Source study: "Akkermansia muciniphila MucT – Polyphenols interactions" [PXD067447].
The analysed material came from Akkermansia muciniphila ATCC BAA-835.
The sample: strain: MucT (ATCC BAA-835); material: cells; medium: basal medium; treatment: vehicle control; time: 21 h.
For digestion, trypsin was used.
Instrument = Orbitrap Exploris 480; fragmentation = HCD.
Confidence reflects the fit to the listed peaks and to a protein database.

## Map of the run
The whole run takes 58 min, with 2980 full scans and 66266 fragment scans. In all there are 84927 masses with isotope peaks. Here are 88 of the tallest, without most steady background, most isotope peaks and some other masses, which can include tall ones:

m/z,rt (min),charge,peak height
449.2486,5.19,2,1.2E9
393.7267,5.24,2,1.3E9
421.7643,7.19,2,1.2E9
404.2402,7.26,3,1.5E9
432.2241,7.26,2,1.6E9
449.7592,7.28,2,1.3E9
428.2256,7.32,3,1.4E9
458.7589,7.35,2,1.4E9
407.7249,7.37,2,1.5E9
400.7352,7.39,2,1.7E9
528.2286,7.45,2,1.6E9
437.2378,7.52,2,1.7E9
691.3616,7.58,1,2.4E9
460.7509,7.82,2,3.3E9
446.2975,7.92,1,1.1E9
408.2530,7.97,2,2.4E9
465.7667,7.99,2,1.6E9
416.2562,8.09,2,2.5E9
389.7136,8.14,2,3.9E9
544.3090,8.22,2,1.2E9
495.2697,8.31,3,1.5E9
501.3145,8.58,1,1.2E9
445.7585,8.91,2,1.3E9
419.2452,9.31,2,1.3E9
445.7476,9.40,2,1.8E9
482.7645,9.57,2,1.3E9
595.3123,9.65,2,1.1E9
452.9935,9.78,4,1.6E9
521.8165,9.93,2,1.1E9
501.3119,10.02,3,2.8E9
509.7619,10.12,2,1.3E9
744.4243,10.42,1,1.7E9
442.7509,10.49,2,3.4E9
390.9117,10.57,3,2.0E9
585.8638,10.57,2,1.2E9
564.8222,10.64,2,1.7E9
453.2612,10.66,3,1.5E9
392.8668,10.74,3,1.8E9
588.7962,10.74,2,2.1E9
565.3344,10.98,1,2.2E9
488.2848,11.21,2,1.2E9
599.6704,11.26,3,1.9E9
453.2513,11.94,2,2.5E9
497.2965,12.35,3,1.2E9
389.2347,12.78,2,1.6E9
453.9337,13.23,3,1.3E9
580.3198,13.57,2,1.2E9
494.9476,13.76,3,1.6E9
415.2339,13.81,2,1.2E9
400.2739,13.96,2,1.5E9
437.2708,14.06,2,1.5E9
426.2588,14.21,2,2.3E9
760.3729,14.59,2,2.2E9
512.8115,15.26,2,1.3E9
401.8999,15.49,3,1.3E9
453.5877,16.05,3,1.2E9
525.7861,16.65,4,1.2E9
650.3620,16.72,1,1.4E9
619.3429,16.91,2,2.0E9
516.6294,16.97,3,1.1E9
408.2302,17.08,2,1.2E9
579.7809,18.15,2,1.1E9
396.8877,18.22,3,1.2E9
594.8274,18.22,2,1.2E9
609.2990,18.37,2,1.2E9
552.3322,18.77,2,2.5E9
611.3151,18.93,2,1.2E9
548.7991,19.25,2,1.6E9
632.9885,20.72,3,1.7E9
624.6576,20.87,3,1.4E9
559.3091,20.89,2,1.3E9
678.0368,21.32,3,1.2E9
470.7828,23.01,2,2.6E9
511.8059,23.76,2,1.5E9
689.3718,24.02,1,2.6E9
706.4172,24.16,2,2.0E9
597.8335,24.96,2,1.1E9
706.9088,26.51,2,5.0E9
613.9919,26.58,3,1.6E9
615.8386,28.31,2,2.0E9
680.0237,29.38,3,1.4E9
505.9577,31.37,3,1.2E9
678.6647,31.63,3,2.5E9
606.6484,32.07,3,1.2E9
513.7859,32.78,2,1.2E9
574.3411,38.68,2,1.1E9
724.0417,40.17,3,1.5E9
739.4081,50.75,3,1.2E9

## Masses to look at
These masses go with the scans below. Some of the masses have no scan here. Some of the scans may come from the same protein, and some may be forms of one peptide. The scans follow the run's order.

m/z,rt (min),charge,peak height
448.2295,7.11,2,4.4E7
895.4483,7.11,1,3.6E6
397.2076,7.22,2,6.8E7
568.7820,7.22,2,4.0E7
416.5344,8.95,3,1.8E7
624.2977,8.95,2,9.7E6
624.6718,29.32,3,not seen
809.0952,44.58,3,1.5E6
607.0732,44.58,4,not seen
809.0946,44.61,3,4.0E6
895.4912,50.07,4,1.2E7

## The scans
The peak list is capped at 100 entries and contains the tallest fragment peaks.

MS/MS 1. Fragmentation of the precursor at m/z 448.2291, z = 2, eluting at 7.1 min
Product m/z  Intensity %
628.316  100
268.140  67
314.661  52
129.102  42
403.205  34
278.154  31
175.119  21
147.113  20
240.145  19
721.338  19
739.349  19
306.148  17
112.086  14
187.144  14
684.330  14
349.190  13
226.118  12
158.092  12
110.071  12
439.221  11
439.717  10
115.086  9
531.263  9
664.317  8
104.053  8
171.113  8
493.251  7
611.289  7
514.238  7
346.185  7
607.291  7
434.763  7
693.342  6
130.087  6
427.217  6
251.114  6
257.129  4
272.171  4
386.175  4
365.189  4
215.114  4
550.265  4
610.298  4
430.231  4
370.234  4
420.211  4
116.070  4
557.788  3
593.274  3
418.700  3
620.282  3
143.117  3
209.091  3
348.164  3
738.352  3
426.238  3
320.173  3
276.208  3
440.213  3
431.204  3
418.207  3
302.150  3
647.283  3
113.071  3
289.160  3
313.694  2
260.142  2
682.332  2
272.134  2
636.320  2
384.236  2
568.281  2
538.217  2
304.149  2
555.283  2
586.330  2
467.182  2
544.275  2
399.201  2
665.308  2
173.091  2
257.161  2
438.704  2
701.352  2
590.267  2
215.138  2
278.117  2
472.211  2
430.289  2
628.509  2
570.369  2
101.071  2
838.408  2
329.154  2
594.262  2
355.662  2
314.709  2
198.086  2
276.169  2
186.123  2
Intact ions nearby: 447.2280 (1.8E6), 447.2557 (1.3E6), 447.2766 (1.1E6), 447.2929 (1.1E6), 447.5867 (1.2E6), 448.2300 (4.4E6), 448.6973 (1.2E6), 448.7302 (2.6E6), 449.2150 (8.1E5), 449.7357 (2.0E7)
Call: TLFMNGGR - 0.90
Source protein: RNA helicase (Amuc_0452, B2UNH8)
Fragment matches:
y1: 175.119
y3: 289.160
y4: 403.205
b2: 215.138
b4: 493.251
b5: 607.291
b6: 664.317
b7: 721.338
y1-NH3: 158.092
y2-NH3: 215.114
y3-NH3: 272.134
y4-NH3: 386.175
b5-NH3: 590.267
b6-NH3: 647.283
a2: 187.144
a6: 636.320
a7: 693.342
parent-H2O^2: 439.221
parent-NH3^2: 439.717
Imm-M: 104.053
Imm-R-NH3: 112.086

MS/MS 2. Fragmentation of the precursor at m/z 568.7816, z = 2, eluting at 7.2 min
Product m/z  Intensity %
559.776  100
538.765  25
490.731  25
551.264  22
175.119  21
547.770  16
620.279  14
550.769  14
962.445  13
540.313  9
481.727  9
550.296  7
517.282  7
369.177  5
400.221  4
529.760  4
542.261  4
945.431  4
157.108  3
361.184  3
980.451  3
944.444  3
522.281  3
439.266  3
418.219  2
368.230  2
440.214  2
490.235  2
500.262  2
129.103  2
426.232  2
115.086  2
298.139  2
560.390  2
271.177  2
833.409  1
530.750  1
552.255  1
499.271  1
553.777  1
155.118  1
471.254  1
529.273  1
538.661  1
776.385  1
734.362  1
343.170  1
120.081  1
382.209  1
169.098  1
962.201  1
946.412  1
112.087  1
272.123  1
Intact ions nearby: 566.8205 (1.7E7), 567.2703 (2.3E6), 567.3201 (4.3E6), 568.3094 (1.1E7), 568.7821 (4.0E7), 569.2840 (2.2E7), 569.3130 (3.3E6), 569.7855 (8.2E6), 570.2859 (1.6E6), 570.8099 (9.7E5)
Call: GGFRSDRGER - 0.99
Source protein: RNA helicase (Amuc_0452, B2UNH8)
Fragment matches:
y1: 175.119
y3: 361.184
y4: 517.282
b4: 418.219
b6: 620.279
b7: 776.385
b8: 833.409
b9: 962.445
b9^2: 481.727
y1-H2O: 157.108
y3-H2O: 343.170
y4-H2O: 499.271
y4-NH3: 500.262
b9-H2O: 944.444
parent-H2O^2: 559.776
Imm-R-NH3: 112.087
Imm-F: 120.081

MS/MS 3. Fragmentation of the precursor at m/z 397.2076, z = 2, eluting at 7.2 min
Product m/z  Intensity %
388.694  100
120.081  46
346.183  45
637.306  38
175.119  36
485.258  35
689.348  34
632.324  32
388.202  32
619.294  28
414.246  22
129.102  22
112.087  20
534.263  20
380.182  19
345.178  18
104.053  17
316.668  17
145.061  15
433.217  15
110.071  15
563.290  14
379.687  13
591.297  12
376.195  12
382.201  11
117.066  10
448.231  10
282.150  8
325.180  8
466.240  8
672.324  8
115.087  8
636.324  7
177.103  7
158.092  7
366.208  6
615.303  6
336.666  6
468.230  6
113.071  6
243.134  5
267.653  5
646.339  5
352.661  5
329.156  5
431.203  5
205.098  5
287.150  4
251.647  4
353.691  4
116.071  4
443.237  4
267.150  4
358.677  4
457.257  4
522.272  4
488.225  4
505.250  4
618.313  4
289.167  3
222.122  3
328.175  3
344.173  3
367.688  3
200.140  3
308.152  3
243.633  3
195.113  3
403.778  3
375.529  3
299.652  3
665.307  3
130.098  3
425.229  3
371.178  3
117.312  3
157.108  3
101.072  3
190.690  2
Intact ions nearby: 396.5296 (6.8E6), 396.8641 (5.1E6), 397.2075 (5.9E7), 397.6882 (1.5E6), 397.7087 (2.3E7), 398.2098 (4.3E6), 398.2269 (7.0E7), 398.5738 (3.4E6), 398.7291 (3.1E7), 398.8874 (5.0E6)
Call: SGFRGNR - 0.99
Source protein: RNA helicase (Amuc_0452, B2UNH8)
Fragment matches:
y1: 175.119
y3: 346.183
y4^2: 251.647
y5^2: 325.180
y6^2: 353.691
b2: 145.061
b4: 448.231
b5: 505.250
b6: 619.294
y1-H2O: 157.108
y1-NH3: 158.092
y3-H2O: 328.175
y3-NH3: 329.156
y4-NH3: 485.258
y4-NH3^2: 243.134
y5-NH3: 632.324
y5-NH3^2: 316.668
y6-NH3: 689.348
y6-NH3^2: 345.178
b4-NH3: 431.203
b5-NH3: 488.225
a2: 117.066
a6: 591.297
parent-H2O^2: 388.202
parent-NH3^2: 388.694
internal GF-CO: 177.103
internal GF: 205.098
Imm-R-NH3: 112.087
Imm-F: 120.081

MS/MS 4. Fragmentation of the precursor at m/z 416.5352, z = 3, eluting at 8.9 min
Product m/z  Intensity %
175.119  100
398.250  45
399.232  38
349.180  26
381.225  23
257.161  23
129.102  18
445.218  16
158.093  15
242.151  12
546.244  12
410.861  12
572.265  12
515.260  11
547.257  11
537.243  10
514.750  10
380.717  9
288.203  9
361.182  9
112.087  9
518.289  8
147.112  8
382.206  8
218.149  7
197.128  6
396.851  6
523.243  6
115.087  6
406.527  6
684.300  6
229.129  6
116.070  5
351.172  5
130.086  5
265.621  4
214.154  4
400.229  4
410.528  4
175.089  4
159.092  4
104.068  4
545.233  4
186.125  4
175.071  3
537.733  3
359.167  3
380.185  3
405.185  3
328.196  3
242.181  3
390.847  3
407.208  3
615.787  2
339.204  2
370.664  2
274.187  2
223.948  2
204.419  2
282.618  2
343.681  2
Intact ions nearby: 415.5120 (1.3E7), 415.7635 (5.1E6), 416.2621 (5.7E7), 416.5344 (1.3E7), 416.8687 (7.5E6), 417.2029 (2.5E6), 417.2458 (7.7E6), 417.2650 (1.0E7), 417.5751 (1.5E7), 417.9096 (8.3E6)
Call: SDRGERWGER - 0.98
Source protein: RNA helicase (Amuc_0452, B2UNH8)
Fragment matches:
y1: 175.119
y3: 361.182
y4: 547.257
y7^2: 445.218
y8^3: 349.180
b3: 359.167
b5: 545.233
b6^2: 351.172
b9^2: 537.243
y1-NH3: 158.093
y4-NH3^2: 265.621
y8-NH3^2: 514.750
y9-NH3^2: 572.265
b6-NH3: 684.300
a2: 175.071
parent-H2O^3: 410.528
parent-NH3^3: 410.861
Imm-R-NH3: 112.087
Imm-W: 159.092

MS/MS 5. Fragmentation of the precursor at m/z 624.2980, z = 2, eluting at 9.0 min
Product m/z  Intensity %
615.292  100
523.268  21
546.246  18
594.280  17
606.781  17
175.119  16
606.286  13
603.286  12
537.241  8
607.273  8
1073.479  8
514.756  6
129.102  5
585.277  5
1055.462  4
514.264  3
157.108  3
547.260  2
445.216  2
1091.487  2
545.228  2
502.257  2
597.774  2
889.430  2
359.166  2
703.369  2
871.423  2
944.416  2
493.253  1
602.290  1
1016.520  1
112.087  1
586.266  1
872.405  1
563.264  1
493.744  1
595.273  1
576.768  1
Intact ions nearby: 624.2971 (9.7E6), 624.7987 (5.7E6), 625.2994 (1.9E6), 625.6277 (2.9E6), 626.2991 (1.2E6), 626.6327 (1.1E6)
Same neutral mass as scan 4, at another charge and at about the same time. The peaks in common include that scan's b3, b5, b9^2, y1, y4 and y7^2.
Call: SDRGERWGER - 0.99
Source protein: RNA helicase (Amuc_0452, B2UNH8)
Fragment matches:
y1: 175.119
y4: 547.260
y5: 703.369
y7: 889.430
y7^2: 445.216
y8^2: 523.268
b3: 359.166
b5: 545.228
b8: 944.416
b9: 1073.479
b9^2: 537.241
y1-H2O: 157.108
y7-H2O: 871.423
y7-NH3: 872.405
y8-H2O^2: 514.264
y8-NH3^2: 514.756
b9-H2O: 1055.462
parent-H2O^2: 615.292
Imm-R-NH3: 112.087

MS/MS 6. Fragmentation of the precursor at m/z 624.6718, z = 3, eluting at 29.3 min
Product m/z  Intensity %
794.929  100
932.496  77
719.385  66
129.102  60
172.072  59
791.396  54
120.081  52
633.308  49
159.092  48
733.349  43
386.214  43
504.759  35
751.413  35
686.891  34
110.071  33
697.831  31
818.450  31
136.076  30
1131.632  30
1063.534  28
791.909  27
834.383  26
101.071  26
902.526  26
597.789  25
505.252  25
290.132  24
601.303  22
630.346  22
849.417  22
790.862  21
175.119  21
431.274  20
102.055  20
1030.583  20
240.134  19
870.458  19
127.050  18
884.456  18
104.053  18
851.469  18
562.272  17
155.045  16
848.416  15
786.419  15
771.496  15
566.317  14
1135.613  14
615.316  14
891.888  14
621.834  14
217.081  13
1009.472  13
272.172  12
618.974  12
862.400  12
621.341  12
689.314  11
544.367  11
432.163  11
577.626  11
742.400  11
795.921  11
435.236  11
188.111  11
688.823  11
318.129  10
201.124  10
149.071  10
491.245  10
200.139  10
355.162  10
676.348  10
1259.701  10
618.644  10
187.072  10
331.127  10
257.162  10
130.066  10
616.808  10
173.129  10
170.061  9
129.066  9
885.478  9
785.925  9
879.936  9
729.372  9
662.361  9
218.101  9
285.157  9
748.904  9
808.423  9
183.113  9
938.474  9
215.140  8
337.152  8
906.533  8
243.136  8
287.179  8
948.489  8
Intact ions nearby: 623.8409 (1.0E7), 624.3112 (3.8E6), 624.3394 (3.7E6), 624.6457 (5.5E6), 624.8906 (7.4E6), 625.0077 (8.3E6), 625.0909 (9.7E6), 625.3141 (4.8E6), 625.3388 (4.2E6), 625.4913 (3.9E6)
Call: no peptide assigned

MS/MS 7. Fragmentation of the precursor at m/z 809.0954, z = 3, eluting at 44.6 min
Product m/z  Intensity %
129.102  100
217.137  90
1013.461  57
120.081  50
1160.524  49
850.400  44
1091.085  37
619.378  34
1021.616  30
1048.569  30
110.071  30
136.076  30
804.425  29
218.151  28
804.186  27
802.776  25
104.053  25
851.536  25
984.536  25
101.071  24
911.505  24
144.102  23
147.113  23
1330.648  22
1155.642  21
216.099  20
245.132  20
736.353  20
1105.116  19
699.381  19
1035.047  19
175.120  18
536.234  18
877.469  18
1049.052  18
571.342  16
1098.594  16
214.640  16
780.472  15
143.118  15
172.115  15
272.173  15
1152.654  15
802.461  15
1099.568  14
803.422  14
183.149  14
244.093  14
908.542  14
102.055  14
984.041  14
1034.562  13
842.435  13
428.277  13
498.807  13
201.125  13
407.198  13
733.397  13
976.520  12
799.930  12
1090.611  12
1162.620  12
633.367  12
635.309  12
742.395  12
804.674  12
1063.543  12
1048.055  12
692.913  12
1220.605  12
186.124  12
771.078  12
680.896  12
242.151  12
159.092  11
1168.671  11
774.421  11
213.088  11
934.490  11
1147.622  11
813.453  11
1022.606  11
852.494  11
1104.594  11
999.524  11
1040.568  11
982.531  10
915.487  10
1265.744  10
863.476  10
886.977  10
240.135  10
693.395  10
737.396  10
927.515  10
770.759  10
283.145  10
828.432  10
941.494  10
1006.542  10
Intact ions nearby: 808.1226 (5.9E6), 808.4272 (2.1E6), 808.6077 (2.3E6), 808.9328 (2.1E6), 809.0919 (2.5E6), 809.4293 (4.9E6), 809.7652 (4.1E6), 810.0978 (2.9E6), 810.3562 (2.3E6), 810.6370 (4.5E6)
Call: MIGLRPKDIAGLFYNTVEMEK - 0.99
Source protein: RNA helicase (Amuc_0452, B2UNH8)
Fragment matches:
y1: 147.113
y3: 407.198
y4: 536.234
y5: 635.309
y6: 736.353
y7: 850.400
y8: 1013.461
y9: 1160.524
y11: 1330.648
y19^2: 1091.085
y20^2: 1147.622
b2: 245.132
b5: 571.342
b8: 911.505
b11: 1152.654
b12: 1265.744
b12^2: 633.367
y1-H2O: 129.102
b16-H2O^2: 886.977
a2: 217.137
parent-NH3^3: 803.422
internal IAG: 242.151
Imm-E: 102.055
Imm-M: 104.053
Imm-F: 120.081
Imm-Y: 136.076

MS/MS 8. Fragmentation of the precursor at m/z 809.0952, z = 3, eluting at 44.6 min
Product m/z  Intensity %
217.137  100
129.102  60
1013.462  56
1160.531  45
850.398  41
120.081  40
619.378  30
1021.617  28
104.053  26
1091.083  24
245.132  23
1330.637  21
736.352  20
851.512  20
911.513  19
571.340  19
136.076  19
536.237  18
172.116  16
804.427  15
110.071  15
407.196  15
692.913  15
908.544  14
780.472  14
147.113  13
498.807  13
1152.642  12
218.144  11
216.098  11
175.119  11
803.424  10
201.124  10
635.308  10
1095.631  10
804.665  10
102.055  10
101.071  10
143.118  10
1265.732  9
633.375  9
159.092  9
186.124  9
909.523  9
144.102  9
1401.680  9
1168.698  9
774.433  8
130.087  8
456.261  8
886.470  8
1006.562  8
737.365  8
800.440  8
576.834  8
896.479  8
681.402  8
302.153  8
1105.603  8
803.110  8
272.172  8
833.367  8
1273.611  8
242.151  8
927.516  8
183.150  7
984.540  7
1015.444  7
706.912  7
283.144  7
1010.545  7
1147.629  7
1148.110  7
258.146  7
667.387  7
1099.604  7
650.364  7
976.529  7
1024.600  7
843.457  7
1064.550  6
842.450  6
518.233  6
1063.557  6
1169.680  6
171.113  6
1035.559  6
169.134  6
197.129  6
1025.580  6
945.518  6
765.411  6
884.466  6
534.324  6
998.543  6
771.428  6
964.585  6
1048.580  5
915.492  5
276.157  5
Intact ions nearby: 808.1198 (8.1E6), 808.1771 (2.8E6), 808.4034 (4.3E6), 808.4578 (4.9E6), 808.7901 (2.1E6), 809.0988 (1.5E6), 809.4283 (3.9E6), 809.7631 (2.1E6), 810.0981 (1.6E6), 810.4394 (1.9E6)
The same precursor as scan 7 and at about the same time. Shared peaks include scan 7's y5, y6, y7, y8, y9, y11, y19^2 and y20^2.
Call: MIGLRPKDIAGLFYNTVEMEK - 0.99
Source protein: RNA helicase (Amuc_0452, B2UNH8)
Fragment matches:
y1: 147.113
y2: 276.157
y3: 407.196
y4: 536.237
y5: 635.308
y6: 736.352
y7: 850.398
y8: 1013.462
y9: 1160.531
y10: 1273.611
y11: 1330.637
y12: 1401.680
y19^2: 1091.083
y20^2: 1147.629
y20^3: 765.411
b2: 245.132
b3: 302.153
b5: 571.340
b8: 911.513
b8^2: 456.261
b9: 1024.600
b10: 1095.631
b11^2: 576.834
b12: 1265.732
b12^2: 633.375
b13^2: 706.912
b17^2: 945.518
y1-H2O: 129.102
y1-NH3: 130.087
y2-H2O: 258.146
y4-H2O: 518.233
y7-NH3: 833.367
a2: 217.137
parent-NH3^3: 803.424
internal IG-CO: 143.118
internal IG: 171.113
internal TV: 201.124
internal NT: 216.098
internal IAG: 242.151
Imm-E: 102.055
Imm-M: 104.053
Imm-F: 120.081
Imm-Y: 136.076

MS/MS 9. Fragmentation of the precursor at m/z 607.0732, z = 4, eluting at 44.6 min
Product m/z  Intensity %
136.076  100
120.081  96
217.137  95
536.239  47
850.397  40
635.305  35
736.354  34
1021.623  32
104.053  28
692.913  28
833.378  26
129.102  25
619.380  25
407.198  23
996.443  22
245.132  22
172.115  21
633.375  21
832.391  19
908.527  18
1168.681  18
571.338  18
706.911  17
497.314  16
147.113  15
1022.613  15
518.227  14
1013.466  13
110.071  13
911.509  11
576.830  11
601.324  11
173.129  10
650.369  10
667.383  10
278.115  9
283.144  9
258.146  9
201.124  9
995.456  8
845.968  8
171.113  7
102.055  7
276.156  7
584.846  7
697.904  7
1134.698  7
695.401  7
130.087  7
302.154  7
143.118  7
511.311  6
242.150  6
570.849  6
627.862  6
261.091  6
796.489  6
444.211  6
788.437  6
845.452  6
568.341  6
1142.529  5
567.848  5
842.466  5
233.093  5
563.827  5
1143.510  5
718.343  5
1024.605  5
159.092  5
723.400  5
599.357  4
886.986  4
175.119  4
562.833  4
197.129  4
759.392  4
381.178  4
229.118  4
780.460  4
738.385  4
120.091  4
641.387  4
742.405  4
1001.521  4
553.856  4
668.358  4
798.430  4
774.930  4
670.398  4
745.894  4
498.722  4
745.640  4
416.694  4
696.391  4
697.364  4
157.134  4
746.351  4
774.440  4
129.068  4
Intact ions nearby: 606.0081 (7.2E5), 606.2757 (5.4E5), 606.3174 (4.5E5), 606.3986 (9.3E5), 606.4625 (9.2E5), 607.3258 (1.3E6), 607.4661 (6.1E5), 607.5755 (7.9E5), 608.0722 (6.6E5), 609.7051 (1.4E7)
The same neutral mass as scan 8, at another charge and at about the same time. Shared peaks include that scan's y1, y2, y3, y4, y5, y6, y7 and y8.
Call: MIGLRPKDIAGLFYNTVEMEK - 0.99
Source protein: RNA helicase (Amuc_0452, B2UNH8)
Fragment matches:
y1: 147.113
y2: 276.156
y3: 407.198
y4: 536.239
y5: 635.305
y6: 736.354
y7: 850.397
y8: 1013.466
b2: 245.132
b3: 302.154
b5: 571.338
b7: 796.489
b8: 911.509
b9: 1024.605
b11^2: 576.830
b12^2: 633.375
b13^2: 706.911
b14^2: 788.437
b15^2: 845.452
y1-H2O: 129.102
y1-NH3: 130.087
y2-H2O: 258.146
y4-H2O: 518.227
y6-H2O: 718.343
y7-H2O: 832.391
y7-NH3: 833.378
y7-H2O^2: 416.694
y8-H2O: 995.456
y8-NH3: 996.443
y8-NH3^2: 498.722
y9-H2O: 1142.529
y9-NH3: 1143.510
b6-H2O: 650.369
b13-H2O^2: 697.904
b16-H2O^2: 886.986
b18-NH3^2: 1001.521
a2: 217.137
internal AG: 129.068
internal IG-CO: 143.118
internal IG: 171.113
internal TV-CO: 173.129
internal TV: 201.124
internal DI: 229.118
internal IAG: 242.150
internal EM: 261.091
internal YN: 278.115
internal NTVE: 444.211
Imm-E: 102.055
Imm-M: 104.053
Imm-F: 120.081
Imm-Y: 136.076

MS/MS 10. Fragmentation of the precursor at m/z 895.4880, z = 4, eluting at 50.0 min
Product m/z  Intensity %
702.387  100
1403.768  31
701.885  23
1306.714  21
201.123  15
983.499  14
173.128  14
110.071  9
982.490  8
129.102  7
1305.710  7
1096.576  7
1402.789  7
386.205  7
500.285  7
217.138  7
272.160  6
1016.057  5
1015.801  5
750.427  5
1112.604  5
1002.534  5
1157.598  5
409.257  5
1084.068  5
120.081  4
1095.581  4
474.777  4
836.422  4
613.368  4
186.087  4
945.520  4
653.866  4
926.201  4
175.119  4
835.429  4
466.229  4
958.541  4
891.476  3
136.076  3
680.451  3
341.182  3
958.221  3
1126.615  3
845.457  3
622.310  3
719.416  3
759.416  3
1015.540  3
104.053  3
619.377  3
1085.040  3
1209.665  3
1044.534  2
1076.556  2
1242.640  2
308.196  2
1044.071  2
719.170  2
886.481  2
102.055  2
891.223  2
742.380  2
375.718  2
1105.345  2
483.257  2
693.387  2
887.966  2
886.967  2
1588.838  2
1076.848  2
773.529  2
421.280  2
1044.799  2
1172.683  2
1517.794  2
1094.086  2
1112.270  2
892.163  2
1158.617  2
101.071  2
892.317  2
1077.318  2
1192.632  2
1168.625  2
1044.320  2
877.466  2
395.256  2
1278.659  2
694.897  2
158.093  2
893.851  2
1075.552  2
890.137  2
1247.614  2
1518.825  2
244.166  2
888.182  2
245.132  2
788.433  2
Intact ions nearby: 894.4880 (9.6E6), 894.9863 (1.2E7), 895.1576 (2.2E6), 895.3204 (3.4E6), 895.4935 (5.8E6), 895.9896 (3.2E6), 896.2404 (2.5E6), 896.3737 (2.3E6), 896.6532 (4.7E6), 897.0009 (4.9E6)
Relative to scan 9, the neutral mass is about 1153.66 Da heavier. Shared peaks include that scan's b2, b14^2 and b15^2.
Call: MIGLRPKDIAGLFYNTVEMEKGAVGDIRIFPK - 0.90
Source protein: RNA helicase (Amuc_0452, B2UNH8)
Fragment matches:
y2: 244.166
y11: 1172.683
y18^2: 1002.534
y19^2: 1084.068
y20^2: 1157.598
y22^2: 1242.640
y24^3: 890.137
y30^3: 1112.270
b2: 245.132
b14^2: 788.433
b15^2: 845.457
b17^2: 945.520
b19^2: 1075.552
b30^3: 1112.604
y1-H2O: 129.102
y16-NH3^2: 886.481
b16-H2O^2: 886.967
a2: 217.138
parent-NH3^4: 891.223
Imm-E: 102.055
Imm-M: 104.053
Imm-F: 120.081
Imm-Y: 136.076
parent-NH3^4 iso1: 891.476
Looks chimeric with: TVANPPLIFNVNWFR, charge 2, m/z 894.49; its peaks: y1 175.119, b2 201.123, b3 272.160, b4 386.205, b5 483.257, y4 622.310, y7 982.490, y10 1305.710

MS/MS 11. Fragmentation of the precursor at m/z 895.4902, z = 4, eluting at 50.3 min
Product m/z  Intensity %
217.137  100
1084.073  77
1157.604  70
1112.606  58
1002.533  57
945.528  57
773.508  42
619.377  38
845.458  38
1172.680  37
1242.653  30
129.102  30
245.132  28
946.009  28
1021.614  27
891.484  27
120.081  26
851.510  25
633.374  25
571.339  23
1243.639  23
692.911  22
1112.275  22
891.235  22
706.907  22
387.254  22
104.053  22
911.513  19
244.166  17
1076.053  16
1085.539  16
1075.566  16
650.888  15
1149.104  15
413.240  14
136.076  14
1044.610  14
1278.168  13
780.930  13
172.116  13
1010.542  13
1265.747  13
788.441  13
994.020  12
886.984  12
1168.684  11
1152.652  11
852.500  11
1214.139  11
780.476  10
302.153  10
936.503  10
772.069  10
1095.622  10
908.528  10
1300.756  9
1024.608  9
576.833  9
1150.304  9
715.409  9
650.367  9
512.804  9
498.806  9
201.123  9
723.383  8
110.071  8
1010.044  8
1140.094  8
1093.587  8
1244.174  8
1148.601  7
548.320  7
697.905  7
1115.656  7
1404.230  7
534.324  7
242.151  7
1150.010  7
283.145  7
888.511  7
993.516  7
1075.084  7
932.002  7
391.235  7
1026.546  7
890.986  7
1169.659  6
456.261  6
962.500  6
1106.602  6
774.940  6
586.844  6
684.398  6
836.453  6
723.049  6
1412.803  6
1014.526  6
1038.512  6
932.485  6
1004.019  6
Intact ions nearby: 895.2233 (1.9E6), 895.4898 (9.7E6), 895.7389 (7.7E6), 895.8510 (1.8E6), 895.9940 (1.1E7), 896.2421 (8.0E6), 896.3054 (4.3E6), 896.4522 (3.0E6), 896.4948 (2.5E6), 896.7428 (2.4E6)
The same precursor as scan 10 and at about the same time. The peaks in common include that scan's b30^3, y2, y11, y18^2, y19^2, y20^2, y22^2 and y30^3.
Call: MIGLRPKDIAGLFYNTVEMEKGAVGDIRIFPK - 0.99
Source protein: RNA helicase (Amuc_0452, B2UNH8)
Fragment matches:
y2: 244.166
y3: 391.235
y6: 773.508
y6^2: 387.254
y9: 1044.610
y10: 1115.656
y11: 1172.680
y11^2: 586.844
y12: 1300.756
y12^2: 650.888
y13^2: 715.409
y14^2: 780.930
y18^2: 1002.533
y19^2: 1084.073
y19^3: 723.049
y20^2: 1157.604
y20^3: 772.069
y21^2: 1214.139
y22^2: 1242.653
y23^2: 1278.168
y30^3: 1112.275
b2: 245.132
b3: 302.153
b5: 571.339
b8: 911.513
b8^2: 456.261
b9: 1024.608
b9^2: 512.804
b10: 1095.622
b10^2: 548.320
b11: 1152.652
b11^2: 576.833
b12: 1265.747
b12^2: 633.374
b13: 1412.803
b13^2: 706.907
b14^2: 788.441
b15^2: 845.458
b17^2: 945.528
b18^2: 1010.044
b19^2: 1075.566
b20^2: 1140.094
b30^3: 1112.606
y1-H2O: 129.102
y18-H2O^2: 993.516
y18-NH3^2: 994.020
y20-H2O^2: 1148.601
y20-NH3^2: 1149.104
b13-H2O^2: 697.905
b15-H2O^2: 836.453
b16-H2O^2: 886.984
b17-H2O^2: 936.503
a2: 217.137
parent-H2O^4: 890.986
parent-NH3^4: 891.235
internal TV: 201.123
internal IAG: 242.151
Imm-M: 104.053
Imm-F: 120.081
Imm-Y: 136.076
y19^3 iso1: 723.383
parent-NH3^4 iso1: 891.484
b18^2 iso1: 1010.542

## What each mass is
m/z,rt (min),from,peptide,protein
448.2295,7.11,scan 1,TLFMNGGR,RNA helicase (B2UNH8)
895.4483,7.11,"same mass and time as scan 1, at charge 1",TLFMNGGR,RNA helicase (B2UNH8)
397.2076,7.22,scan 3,SGFRGNR,RNA helicase (B2UNH8)
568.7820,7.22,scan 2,GGFRSDRGER,RNA helicase (B2UNH8)
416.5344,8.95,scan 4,SDRGERWGER,RNA helicase (B2UNH8)
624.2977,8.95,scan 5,SDRGERWGER,RNA helicase (B2UNH8)
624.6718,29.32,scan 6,unknown,-
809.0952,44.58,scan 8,MIGLRPKDIAGLFYNTVEMEK,RNA helicase (B2UNH8)
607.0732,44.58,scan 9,MIGLRPKDIAGLFYNTVEMEK,RNA helicase (B2UNH8)
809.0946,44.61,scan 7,MIGLRPKDIAGLFYNTVEMEK,RNA helicase (B2UNH8)
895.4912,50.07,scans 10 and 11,MIGLRPKDIAGLFYNTVEMEKGAVGDIRIFPK,RNA helicase (B2UNH8)

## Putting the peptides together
- Scans 1, 2, 3, 4, 5, 7, 8, 9, 10 and 11: 6 peptides of RNA helicase (Amuc_0452, B2UNH8). These scans cover residues 469-508 and 574-594 of its 604 residues.